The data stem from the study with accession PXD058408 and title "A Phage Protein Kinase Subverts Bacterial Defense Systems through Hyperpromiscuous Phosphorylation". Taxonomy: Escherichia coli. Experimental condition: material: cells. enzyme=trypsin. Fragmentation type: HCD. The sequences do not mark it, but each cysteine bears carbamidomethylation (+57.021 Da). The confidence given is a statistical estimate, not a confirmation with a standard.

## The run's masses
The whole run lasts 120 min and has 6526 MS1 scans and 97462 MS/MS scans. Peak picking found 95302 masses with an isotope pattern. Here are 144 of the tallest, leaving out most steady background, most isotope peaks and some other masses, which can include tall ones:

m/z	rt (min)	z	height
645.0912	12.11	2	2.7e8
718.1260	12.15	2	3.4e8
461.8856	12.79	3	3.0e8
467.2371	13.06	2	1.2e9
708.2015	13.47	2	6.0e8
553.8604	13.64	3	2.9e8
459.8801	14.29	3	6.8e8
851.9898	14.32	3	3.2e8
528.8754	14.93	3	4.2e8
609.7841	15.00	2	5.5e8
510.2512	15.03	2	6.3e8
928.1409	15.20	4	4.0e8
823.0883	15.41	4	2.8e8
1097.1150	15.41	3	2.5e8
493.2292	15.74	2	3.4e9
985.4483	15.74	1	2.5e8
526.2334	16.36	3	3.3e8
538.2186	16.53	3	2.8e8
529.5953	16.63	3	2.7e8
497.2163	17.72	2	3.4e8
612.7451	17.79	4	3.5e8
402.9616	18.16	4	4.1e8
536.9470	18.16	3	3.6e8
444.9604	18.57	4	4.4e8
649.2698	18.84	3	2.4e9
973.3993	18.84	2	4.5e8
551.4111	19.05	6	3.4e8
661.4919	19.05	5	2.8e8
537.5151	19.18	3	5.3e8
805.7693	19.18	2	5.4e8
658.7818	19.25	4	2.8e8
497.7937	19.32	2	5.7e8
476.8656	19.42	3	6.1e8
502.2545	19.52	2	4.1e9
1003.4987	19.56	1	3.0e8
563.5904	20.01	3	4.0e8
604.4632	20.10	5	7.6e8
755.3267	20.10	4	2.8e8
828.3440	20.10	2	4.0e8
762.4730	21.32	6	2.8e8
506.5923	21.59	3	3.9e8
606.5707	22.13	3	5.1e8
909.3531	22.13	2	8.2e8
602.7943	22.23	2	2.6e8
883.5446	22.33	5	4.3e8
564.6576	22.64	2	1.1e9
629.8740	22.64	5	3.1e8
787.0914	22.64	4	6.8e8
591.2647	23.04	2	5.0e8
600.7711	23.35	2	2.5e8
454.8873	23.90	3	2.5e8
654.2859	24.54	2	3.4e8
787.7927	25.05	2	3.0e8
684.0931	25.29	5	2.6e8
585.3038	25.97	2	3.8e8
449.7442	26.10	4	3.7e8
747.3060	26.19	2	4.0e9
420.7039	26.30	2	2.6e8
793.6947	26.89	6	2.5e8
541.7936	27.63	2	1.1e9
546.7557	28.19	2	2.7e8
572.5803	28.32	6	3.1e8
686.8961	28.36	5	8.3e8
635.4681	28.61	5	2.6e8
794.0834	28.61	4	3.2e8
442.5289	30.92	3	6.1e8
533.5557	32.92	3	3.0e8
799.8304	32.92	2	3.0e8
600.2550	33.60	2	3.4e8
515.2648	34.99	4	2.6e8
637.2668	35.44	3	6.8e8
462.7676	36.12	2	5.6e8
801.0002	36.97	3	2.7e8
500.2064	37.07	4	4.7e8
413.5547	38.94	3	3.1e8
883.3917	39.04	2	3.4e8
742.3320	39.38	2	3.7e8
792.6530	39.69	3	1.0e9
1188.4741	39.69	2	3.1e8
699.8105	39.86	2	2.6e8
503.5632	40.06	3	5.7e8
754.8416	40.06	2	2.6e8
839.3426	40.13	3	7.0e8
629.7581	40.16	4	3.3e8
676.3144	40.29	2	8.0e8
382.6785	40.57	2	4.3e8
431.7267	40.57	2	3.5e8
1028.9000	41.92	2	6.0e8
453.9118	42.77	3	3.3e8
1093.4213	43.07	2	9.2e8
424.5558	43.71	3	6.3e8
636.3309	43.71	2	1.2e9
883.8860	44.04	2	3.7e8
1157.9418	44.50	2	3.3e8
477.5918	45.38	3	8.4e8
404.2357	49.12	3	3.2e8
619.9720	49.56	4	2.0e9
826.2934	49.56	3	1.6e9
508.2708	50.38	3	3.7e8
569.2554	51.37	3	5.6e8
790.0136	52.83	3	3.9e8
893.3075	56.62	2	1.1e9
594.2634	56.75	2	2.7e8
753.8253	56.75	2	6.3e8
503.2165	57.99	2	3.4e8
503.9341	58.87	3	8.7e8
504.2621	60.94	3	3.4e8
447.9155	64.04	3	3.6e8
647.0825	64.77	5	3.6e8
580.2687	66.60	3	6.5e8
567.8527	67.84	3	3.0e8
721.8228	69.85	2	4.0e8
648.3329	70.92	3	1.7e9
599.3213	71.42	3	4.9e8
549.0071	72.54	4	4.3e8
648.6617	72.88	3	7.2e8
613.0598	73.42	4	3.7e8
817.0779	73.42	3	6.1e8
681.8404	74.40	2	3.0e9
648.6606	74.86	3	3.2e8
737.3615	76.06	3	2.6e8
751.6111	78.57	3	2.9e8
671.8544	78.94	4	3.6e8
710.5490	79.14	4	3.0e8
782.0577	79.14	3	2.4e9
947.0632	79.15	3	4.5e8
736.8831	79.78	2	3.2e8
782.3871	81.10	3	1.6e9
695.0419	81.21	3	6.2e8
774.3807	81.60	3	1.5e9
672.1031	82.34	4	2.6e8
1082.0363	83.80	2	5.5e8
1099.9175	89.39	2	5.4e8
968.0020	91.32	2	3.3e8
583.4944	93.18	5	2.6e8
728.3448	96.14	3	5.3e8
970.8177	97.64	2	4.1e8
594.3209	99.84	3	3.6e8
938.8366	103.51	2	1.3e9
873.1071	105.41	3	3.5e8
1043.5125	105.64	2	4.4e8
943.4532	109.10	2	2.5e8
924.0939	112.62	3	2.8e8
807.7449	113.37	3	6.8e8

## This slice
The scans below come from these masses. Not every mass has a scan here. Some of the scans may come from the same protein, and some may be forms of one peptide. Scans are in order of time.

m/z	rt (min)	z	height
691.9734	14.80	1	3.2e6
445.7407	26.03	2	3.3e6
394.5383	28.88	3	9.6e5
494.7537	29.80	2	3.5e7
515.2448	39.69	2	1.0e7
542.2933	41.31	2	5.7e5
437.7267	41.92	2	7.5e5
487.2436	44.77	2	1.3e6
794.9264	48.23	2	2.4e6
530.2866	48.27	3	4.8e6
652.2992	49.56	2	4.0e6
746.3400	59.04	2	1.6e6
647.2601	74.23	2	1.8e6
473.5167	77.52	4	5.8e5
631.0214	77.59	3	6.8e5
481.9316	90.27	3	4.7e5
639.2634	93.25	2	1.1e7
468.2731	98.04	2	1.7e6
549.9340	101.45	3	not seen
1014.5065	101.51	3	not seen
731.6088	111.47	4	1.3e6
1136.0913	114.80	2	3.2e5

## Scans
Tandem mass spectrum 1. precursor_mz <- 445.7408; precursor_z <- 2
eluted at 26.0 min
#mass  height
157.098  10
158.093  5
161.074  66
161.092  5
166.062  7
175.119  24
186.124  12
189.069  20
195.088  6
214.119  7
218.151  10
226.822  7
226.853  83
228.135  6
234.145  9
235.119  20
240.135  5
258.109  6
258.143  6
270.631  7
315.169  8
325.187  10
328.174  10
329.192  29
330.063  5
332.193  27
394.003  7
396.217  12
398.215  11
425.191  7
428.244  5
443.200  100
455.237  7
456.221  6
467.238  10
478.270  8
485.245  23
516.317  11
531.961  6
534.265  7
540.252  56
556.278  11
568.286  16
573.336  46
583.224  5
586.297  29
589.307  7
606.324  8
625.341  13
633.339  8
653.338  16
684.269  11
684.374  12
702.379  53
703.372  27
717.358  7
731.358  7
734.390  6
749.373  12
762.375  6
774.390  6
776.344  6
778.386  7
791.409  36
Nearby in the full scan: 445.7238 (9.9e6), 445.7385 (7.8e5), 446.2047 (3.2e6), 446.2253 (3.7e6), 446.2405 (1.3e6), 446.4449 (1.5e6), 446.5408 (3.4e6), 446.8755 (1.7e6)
Sequences that fit:
#1 VGQQLMSK [90%]
Identified fragments: 157.098 (b2); 234.145 (y2); 478.270 (y4); 589.307 (y5-NH3); 606.324 (y5); 717.358 (y6-NH3); 734.390 (y6); 774.390 (y7-NH3); 791.409 (y7)
Likely also present: GMEGAINAK [z=2] - 189.069 (b2); 218.151 (y2); 332.193 (y3); 516.317 (y5); 573.336 (y6); 702.379 (y7)

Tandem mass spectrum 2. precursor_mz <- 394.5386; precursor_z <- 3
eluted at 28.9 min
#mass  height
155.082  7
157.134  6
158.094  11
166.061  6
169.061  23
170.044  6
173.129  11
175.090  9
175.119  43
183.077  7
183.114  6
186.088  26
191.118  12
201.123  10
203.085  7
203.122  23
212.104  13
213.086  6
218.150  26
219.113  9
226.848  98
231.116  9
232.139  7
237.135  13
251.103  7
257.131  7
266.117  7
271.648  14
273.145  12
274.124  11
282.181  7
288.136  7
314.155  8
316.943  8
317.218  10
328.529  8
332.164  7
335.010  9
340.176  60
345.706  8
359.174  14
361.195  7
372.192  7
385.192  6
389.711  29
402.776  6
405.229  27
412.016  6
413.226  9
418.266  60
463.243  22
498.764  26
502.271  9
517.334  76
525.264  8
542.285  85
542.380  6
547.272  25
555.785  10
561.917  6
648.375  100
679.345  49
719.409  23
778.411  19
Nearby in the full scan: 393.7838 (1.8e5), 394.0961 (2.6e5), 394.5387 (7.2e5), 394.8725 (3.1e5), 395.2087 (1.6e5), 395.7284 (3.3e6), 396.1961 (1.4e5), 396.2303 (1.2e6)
Sequences that fit:
#1 ANAFVHHMVR [99%]
Identified fragments: 158.094 (a2); 169.061 (b2-NH3); 175.119 (y1); 186.088 (b2); 271.648 (y4++); 340.176 (y5++); 389.711 (y6++); 405.229 (y3); 463.243 (y7++); 498.764 (y8++); 525.264 (y4-NH3); 542.285 (y4); 547.272 (y9-NH3++); 555.785 (y9++); 679.345 (y5); 778.411 (y6)

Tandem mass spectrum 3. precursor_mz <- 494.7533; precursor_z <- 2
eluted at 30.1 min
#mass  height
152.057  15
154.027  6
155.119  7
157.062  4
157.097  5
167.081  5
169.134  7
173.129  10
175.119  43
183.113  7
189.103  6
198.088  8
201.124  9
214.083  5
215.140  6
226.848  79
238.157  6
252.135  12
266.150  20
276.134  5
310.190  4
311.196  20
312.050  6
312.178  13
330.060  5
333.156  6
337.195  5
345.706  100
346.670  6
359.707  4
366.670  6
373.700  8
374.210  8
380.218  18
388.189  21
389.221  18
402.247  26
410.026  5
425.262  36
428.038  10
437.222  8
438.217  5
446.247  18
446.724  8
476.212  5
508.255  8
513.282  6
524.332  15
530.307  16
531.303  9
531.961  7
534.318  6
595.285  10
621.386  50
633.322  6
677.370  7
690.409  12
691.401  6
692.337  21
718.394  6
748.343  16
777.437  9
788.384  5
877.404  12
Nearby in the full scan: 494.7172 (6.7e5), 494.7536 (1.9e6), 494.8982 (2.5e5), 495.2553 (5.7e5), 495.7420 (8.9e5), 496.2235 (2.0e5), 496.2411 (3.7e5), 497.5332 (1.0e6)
Sequences that fit:
#1 VTS[Phospho]PVHLR [50%]
#2 VST[Phospho]PVHLR [10%]
#3 VS[Phospho]TPVHLR [5%]
Identified fragments, assuming the first: 173.129 (a2); 175.119 (y1); 183.113 (b2-H2O); 201.124 (b2); 311.196 (y5++); 345.706 (y6-H3PO4++); 425.262 (y3); 524.332 (y4); 621.386 (y5); 690.409 (y6-H3PO4); 788.384 (y6)

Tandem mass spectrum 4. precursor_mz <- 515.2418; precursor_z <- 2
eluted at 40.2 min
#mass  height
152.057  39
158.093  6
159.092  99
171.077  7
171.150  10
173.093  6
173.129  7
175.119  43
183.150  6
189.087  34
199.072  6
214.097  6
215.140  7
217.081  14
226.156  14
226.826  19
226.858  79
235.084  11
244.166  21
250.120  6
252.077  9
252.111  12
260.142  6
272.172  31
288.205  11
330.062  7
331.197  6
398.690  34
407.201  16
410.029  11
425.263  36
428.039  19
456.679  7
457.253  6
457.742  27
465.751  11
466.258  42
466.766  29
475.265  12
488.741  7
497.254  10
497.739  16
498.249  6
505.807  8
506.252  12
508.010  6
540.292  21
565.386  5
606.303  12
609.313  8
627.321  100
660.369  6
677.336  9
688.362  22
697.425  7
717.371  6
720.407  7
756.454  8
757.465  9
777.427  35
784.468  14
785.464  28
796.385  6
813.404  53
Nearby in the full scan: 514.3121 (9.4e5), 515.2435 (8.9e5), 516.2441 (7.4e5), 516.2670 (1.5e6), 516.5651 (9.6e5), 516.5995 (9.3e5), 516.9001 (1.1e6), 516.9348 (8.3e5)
Sequences that fit:
#1 DTWSDHIR [99%]
Identified fragments: 158.093 (y1-NH3); 159.092 (imm(W)); 175.119 (y1); 189.087 (a2); 199.072 (b2-H2O); 217.081 (b2); 288.205 (y2); 398.690 (y6-NH3++); 407.201 (y6++); 425.263 (y3); 540.292 (y4); 609.313 (y5-H2O); 627.321 (y5); 796.385 (y6-NH3); 813.404 (y6)

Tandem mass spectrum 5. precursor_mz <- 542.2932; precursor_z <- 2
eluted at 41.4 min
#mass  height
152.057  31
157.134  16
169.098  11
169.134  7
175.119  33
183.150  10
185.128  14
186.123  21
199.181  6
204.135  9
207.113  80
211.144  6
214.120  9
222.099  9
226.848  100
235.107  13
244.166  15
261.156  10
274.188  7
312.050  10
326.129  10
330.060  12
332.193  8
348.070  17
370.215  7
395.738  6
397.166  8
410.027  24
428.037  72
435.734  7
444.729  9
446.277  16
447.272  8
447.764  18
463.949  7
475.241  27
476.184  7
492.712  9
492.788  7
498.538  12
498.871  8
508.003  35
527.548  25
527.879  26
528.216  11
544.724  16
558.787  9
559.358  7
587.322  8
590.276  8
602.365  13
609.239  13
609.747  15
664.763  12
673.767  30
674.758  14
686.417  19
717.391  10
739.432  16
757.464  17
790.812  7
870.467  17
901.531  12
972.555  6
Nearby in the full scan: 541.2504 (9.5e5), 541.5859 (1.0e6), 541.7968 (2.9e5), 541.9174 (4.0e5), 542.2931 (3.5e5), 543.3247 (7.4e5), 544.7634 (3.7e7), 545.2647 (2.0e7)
Sequences that fit:
#1 NVMHINVTR [75%]
#2 MGHAGAIIAGGK as its M+1 isotope [10%]
More than one sequence is compatible with the scan.
Identified fragments, assuming the first: 175.119 (y1); 186.123 (a2); 214.120 (b2); 370.215 (y6++); 435.734 (y7++); 602.365 (y5); 739.432 (y6); 870.467 (y7)

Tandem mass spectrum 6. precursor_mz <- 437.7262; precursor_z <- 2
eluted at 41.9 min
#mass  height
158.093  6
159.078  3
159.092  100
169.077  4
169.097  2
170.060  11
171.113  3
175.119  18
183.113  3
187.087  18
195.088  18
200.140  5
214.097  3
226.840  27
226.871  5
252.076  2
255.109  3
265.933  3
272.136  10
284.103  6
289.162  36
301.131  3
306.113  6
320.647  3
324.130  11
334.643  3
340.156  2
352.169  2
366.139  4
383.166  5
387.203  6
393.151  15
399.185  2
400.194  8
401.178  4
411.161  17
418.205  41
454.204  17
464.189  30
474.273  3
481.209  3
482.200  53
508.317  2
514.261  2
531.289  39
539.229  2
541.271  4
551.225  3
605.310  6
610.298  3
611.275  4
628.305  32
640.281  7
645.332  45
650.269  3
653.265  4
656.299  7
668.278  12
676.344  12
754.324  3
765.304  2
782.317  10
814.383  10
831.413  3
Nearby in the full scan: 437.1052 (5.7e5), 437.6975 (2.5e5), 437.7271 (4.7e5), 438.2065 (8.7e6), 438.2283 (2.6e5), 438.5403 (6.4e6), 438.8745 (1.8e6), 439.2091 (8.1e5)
Sequences that fit:
#1 TPAMDALR [90%]
Identified fragments: 158.093 (y1-NH3); 171.113 (a2); 175.119 (y1); 387.203 (y7++); 474.273 (y4); 605.310 (y5); 676.344 (y6)

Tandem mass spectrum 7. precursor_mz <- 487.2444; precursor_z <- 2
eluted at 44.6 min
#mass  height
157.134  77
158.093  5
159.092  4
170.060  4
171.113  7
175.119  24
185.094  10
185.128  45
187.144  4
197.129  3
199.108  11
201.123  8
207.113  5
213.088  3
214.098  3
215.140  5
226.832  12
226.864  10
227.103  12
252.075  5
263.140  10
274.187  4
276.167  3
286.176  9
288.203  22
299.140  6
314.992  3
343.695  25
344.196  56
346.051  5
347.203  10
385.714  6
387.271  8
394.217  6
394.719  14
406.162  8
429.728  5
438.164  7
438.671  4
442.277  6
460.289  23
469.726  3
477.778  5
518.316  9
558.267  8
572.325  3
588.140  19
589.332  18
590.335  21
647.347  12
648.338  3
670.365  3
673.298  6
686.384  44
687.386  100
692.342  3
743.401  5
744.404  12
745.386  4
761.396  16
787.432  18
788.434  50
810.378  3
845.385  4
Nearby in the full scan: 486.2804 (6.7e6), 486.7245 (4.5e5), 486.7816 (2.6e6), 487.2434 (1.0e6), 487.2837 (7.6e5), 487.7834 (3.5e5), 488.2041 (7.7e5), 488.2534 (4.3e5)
Sequences that fit:
#1 DPNEMLVR [90%]
Identified fragments: 158.093 (y1-NH3); 175.119 (y1); 185.094 (a2); 213.088 (b2); 274.187 (y2); 387.271 (y3); 429.728 (y7++); 438.164 (b4-H2O); 518.316 (y4); 761.396 (y6)

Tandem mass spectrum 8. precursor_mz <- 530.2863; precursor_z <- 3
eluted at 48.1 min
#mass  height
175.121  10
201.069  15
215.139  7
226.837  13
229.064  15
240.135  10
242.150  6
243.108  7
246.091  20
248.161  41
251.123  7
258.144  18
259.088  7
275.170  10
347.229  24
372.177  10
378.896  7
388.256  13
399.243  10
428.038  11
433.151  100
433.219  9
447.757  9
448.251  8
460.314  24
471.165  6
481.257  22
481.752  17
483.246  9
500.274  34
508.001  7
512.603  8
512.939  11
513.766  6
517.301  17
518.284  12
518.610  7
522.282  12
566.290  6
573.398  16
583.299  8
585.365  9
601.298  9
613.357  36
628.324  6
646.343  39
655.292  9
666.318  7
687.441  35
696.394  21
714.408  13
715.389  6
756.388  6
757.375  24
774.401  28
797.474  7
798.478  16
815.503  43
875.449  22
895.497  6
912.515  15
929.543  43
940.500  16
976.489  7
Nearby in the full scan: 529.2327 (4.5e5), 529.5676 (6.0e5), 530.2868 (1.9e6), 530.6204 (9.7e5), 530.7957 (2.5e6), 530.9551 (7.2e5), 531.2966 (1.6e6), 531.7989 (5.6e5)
Sequences that fit:
#1 KEELLTTQEELQK [99%]
Identified fragments: 240.135 (b2-H2O); 258.144 (b2); 275.170 (y2); 372.177 (internal EEL); 388.256 (y3); 483.246 (b4-NH3); 500.274 (b4); 517.301 (y4); 585.365 (a5); 601.298 (b10++); 613.357 (b5); 628.324 (y5-H2O); 646.343 (y5); 696.394 (b6-H2O); 714.408 (b6); 756.388 (y6-H2O); 757.375 (y6-NH3); 774.401 (y6); 875.449 (y7); 976.489 (y8)
Likely also present: MNQNLLVTK [z=2] - 246.091 (b2); 248.161 (y2); 347.229 (y3); 460.314 (y4); 573.398 (y5); 687.441 (y6); 815.503 (y7); 929.543 (y8)

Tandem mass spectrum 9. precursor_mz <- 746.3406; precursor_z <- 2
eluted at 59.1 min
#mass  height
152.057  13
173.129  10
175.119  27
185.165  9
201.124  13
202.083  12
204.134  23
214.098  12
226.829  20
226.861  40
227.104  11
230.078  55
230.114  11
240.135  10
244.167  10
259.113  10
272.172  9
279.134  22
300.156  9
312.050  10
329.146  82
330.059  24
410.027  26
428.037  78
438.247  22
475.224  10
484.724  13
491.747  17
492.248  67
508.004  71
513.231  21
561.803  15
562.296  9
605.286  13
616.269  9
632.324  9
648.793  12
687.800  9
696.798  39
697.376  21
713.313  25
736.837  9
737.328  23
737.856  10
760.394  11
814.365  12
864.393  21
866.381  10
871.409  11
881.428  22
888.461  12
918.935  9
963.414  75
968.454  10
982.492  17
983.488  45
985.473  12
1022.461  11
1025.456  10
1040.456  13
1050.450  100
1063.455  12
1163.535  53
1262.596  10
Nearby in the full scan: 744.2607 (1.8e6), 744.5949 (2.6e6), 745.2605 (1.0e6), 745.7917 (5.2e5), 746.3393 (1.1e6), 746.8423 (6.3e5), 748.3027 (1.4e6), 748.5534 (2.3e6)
Sequences that fit:
#1 NDVISPEFDENGR [99%]
Identified fragments: 175.119 (y1); 202.083 (a2); 230.078 (b2); 329.146 (b3); 475.224 (y4); 737.328 (y6); 866.381 (y7); 963.414 (y8); 1050.450 (y9); 1163.535 (y10); 1262.596 (y11)

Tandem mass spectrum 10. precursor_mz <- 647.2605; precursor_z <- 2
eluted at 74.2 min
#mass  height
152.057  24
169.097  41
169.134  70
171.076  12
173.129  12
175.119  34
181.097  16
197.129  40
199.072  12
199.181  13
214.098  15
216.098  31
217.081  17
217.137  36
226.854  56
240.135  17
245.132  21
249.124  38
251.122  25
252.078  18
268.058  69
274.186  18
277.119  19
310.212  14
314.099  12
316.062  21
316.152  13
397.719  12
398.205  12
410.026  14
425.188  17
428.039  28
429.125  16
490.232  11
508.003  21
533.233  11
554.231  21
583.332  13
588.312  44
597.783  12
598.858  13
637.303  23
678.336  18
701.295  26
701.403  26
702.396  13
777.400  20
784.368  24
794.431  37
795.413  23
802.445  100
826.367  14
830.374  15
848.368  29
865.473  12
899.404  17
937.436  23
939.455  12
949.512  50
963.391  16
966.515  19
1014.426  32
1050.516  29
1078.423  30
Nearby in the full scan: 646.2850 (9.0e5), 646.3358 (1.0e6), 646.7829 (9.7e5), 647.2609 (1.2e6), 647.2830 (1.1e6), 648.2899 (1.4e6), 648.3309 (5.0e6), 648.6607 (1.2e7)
Sequences that fit:
#1 TNDDFFEMM[Oxidation]K [50%]
#2 TNDDFFEM[Oxidation]MK [40%]
Same sequence; the site is what is uncertain.
Identified fragments, assuming the first: 199.072 (b2-NH3); 216.098 (b2); 277.119 (y2-NH3); 314.099 (b3-NH3); 425.188 (y3); 429.125 (b4-NH3); 490.232 (y4-CH4SO); 554.231 (y4); 637.303 (y5-CH4SO); 701.295 (y5); 784.368 (y6-CH4SO); 848.368 (y6); 963.391 (y7); 1014.426 (y8-CH4SO); 1078.423 (y8)

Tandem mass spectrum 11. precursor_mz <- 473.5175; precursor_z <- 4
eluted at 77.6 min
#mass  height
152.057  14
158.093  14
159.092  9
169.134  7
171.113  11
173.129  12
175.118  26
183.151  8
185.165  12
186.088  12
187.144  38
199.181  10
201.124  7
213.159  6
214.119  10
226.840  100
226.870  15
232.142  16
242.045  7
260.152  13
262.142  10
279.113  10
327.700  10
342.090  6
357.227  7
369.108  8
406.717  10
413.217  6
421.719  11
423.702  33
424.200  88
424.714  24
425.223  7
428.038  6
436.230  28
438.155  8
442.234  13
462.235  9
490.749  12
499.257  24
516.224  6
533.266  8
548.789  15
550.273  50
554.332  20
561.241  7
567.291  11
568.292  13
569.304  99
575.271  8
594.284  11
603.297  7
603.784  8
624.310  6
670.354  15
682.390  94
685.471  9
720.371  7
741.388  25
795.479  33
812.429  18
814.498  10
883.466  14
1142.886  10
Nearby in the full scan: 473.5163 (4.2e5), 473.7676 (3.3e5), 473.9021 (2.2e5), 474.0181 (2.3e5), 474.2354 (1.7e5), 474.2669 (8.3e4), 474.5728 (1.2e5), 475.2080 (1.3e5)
Sequences that fit:
#1 SIRPDIIVNAAAHTAVDK [99%]
Identified fragments: 173.129 (a2); 201.124 (b2); 214.119 (internal AAA); 262.142 (y2); 357.227 (b3); 406.717 (y8++); 442.234 (y9++); 490.749 (y10-NH3++); 499.257 (y10++); 548.789 (y11++); 569.304 (b5); 670.354 (y6); 682.390 (b6); 741.388 (y7); 795.479 (b7); 812.429 (y8); 883.466 (y9)

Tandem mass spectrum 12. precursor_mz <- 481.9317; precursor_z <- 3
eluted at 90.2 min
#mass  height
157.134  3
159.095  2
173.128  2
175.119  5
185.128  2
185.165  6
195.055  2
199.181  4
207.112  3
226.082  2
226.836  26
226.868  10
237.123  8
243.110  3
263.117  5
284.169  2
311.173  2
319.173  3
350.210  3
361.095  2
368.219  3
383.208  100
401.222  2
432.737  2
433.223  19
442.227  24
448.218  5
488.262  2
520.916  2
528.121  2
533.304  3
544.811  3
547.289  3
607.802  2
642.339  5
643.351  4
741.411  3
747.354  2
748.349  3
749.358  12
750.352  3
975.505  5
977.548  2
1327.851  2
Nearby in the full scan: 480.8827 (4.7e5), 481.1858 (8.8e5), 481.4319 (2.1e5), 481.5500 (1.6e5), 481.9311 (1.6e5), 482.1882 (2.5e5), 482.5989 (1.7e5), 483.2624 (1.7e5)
Sequences that fit:
#1 NQLIAYVNMLHK [90%]
Identified fragments: 226.082 (b2-NH3); 243.110 (b2); 284.169 (y2); 488.262 (y8++); 642.339 (y5); 741.411 (y6); 975.505 (y8)

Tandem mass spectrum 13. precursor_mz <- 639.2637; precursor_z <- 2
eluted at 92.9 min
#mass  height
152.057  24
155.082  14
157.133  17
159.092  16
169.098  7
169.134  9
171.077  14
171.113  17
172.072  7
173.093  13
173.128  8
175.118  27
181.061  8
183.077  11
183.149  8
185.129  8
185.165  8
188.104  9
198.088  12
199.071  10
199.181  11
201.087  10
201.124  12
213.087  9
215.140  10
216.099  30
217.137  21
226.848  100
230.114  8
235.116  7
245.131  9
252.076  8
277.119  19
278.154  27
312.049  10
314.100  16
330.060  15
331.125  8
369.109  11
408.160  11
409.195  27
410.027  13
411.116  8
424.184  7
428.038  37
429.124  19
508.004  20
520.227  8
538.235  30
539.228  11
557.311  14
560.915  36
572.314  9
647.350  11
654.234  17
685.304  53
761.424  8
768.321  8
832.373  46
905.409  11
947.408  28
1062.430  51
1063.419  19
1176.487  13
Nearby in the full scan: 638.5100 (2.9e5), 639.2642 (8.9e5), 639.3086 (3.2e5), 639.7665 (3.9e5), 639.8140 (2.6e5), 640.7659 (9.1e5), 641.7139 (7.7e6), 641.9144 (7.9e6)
Sequences that fit:
#1 TNDDFFEMMK [99%]
Identified fragments: 188.104 (a2); 198.088 (b2-H2O); 199.071 (b2-NH3); 216.099 (b2); 278.154 (y2); 314.100 (b3-NH3); 331.125 (b3); 408.160 (internal FEM); 409.195 (y3); 429.124 (b4-NH3); 520.227 (y4-H2O); 538.235 (y4); 685.304 (y5); 832.373 (y6); 947.408 (y7); 1062.430 (y8); 1176.487 (y9)

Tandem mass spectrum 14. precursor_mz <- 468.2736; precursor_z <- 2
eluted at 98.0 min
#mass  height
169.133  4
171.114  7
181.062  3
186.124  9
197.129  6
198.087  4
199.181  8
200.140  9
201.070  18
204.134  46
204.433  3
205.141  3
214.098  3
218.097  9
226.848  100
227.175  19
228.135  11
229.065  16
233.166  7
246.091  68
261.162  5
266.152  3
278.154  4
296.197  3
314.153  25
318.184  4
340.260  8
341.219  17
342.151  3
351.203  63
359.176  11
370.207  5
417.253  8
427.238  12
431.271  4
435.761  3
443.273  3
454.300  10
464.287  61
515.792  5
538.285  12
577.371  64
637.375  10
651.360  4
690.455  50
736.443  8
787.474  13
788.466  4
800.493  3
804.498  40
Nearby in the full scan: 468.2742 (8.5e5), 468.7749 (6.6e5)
Sequences that fit:
#1 MNILLFGK [99%]
Identified fragments: 186.124 (y2-H2O); 199.181 (internal IL-CO); 200.140 (internal NI-CO); 204.134 (y2); 218.097 (a2); 227.175 (internal IL); 228.135 (internal NI); 229.065 (b2-NH3); 233.166 (internal LF-CO); 246.091 (b2); 261.162 (internal LF); 318.184 (internal LFG); 340.260 (internal ILL); 341.219 (internal NIL); 342.151 (b3-NH3); 351.203 (y3); 359.176 (b3); 454.300 (internal NILL); 464.287 (y4); 577.371 (y5); 690.455 (y6); 787.474 (y7-NH3); 804.498 (y7)

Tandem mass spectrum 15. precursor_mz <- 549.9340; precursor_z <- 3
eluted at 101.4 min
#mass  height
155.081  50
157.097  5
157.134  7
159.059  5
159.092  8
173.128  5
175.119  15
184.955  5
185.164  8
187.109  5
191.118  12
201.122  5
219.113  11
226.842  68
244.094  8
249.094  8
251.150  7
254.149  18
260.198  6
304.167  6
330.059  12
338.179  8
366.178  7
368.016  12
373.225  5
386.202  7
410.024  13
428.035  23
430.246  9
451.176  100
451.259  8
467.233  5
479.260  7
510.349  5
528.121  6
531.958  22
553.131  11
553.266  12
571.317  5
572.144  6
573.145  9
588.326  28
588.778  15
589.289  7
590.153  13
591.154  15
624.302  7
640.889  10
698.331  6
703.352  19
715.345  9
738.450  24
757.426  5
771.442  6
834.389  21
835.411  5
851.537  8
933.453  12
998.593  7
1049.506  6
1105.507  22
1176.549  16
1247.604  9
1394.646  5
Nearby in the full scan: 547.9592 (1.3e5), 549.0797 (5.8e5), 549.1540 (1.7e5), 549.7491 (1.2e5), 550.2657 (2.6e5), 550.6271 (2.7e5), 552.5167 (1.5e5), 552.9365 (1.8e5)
Sequences that fit:
#1 PGVFAAGDVMDHIYR [99%]
Identified fragments: 155.081 (b2); 175.119 (y1); 244.094 (internal AGD); 254.149 (b3); 304.167 (internal GVF); 338.179 (y2); 366.178 (internal DHI); 451.259 (y3); 467.233 (y7++); 553.266 (y9++); 588.326 (y4); 588.778 (y10++); 624.302 (y11++); 703.352 (y5); 715.345 (b8); 834.389 (y6); 933.453 (y7); 1105.507 (y9); 1176.549 (y10); 1247.604 (y11); 1394.646 (y12)

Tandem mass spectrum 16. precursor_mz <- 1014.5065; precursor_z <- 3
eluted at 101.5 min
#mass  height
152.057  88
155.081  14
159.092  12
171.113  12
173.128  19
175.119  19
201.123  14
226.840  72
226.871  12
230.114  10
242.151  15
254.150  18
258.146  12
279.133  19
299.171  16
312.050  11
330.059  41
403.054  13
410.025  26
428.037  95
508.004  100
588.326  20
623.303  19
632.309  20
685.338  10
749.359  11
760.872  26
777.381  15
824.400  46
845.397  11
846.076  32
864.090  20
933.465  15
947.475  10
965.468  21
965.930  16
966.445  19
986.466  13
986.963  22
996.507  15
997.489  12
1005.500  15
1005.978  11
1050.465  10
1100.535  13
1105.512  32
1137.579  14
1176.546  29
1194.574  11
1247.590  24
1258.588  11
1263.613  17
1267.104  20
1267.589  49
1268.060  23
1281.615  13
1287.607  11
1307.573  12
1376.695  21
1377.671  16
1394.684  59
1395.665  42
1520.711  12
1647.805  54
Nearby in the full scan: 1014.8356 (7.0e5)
Against scan 15, the neutral mass is about 1393.72 Da heavier. The peaks in common include that scan's y1, y4, y7, y9, y10 and y11.
Sequences that fit:
#1 VQSGIHGNATQTSIPGVFAAGDVMDHIYR [90%]
Identified fragments: 175.119 (y1); 254.150 (internal PGV); 258.146 (internal SGI); 588.326 (y4); 632.309 (b13-H2O++); 685.338 (y5-H2O); 824.400 (y15++); 933.465 (y7); 947.475 (b10-H2O); 965.468 (b10); 997.489 (b21++); 1105.512 (y9); 1176.546 (y10); 1194.574 (b12); 1247.590 (y11); 1263.613 (b13-H2O); 1281.615 (b13); 1287.607 (b26-NH3++); 1376.695 (b14-H2O); 1377.671 (b14-NH3); 1394.684 (b14); 1647.805 (y15)

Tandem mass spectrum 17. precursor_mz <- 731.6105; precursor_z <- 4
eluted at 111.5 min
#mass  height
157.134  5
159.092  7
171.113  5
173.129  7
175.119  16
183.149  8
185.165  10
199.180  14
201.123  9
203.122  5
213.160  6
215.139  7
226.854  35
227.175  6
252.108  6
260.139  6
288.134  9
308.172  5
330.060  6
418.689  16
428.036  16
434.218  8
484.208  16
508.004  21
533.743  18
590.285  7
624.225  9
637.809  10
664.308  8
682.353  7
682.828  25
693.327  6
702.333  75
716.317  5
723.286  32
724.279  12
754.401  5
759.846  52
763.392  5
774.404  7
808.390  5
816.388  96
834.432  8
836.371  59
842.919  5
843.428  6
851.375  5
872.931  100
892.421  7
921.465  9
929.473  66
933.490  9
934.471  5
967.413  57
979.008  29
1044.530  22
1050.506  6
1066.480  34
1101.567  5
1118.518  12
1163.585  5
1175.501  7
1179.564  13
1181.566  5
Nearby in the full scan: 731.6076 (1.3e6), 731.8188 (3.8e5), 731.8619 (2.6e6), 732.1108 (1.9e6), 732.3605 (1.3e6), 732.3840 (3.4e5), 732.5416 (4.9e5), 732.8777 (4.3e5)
Sequences that fit:
#1 NHPDCVLMVLLIDERPEEVTEMQR [99%]
Identified fragments: 173.129 (internal VT-CO); 175.119 (y1); 185.165 (internal VL-CO); 199.180 (internal LL-CO); 201.123 (internal VT); 213.160 (internal VL); 227.175 (internal LL); 252.108 (b2); 418.689 (b7++); 434.218 (y3); 484.208 (b8++); 533.743 (b9++); 590.285 (b10++); 624.225 (b5); 637.809 (y10++); 664.308 (y5); 693.327 (y11-H2O++); 702.333 (y11++); 723.286 (b6); 759.846 (y12++); 816.388 (y13++); 836.371 (b7); 872.931 (y14++); 892.421 (y7); 929.473 (y15++); 967.413 (b8); 979.008 (y16++); 1044.530 (y17++); 1066.480 (b9); 1118.518 (y9); 1179.564 (b10)

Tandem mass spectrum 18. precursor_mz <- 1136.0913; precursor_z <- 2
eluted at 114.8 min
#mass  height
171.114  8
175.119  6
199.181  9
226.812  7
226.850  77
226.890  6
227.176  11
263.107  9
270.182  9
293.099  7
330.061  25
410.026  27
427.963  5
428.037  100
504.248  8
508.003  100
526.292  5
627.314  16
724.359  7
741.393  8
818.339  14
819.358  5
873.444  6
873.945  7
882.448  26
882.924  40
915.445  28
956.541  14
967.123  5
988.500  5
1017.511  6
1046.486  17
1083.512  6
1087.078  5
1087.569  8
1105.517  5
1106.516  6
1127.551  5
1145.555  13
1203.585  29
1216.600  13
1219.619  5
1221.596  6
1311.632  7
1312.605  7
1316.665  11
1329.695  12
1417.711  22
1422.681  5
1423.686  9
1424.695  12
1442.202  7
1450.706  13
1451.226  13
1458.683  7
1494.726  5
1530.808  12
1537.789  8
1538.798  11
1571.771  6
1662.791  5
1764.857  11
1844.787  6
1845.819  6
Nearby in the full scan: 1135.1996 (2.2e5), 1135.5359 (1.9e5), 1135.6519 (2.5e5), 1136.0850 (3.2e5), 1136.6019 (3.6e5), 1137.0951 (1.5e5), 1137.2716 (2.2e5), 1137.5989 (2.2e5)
Sequences that fit:
#1 NTPVSELITLGENMGLENLAR [90%]
Identified fragments: 175.119 (y1); 724.359 (b7-NH3); 1017.511 (y9); 1203.585 (y11); 1316.665 (y12); 1417.711 (y13); 1530.808 (y14)

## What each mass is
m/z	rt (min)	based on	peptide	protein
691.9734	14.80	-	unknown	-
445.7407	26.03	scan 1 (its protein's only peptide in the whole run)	VGQQLMSK	elaA (rests on one peptide)
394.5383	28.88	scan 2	ANAFVHHMVR	truA
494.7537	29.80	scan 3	VTS[Phospho]PVHLR (uncertain)	-
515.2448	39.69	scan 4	DTWSDHIR	nfsA
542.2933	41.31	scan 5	NVMHINVTR (uncertain)	truA, if the peptide is right
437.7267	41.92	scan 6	TPAMDALR	-
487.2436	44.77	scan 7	DPNEMLVR	rsmG
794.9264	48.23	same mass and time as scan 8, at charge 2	KEELLTTQEELQK	rho
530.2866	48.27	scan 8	KEELLTTQEELQK	rho
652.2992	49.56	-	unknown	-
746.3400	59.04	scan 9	NDVISPEFDENGR	trmB
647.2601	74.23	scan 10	TNDDFFEMM[Oxidation]K (site uncertain)	rho
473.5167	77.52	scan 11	SIRPDIIVNAAAHTAVDK	rfbD
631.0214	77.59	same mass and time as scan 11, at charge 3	SIRPDIIVNAAAHTAVDK	rfbD
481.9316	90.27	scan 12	NQLIAYVNMLHK	rsmG
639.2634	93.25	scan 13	TNDDFFEMMK	rho
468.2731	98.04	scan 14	MNILLFGK	rfbD
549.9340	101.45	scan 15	PGVFAAGDVMDHIYR	trxB
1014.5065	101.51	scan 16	VQSGIHGNATQTSIPGVFAAGDVMDHIYR	trxB
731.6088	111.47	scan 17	NHPDCVLMVLLIDERPEEVTEMQR	rho
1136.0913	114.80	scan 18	NTPVSELITLGENMGLENLAR	rho

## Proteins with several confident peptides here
- Scans 7 and 12: 2 peptides of Ribosomal RNA small subunit methyltransferase G (rsmG, P0A6U7). These scans cover residues 22-33 and 45-52 of its 207 residues.
- Scans 8, 10, 13, 17 and 18: 4 peptides of Transcription termination factor Rho (rho, P0AG32). These scans cover residues 8-28, 198-221, 367-379 and 408-417 of its 419 residues.
- Scans 11 and 14: 2 peptides of dTDP-4-dehydrorhamnose reductase (rfbD, P37760). These scans cover residues 1-8 and 52-69 of its 299 residues.
- Scans 15 and 16: 2 peptides of Thioredoxin reductase (trxB, P0A9P5). These scans cover residues 266-294 of its 321 residues.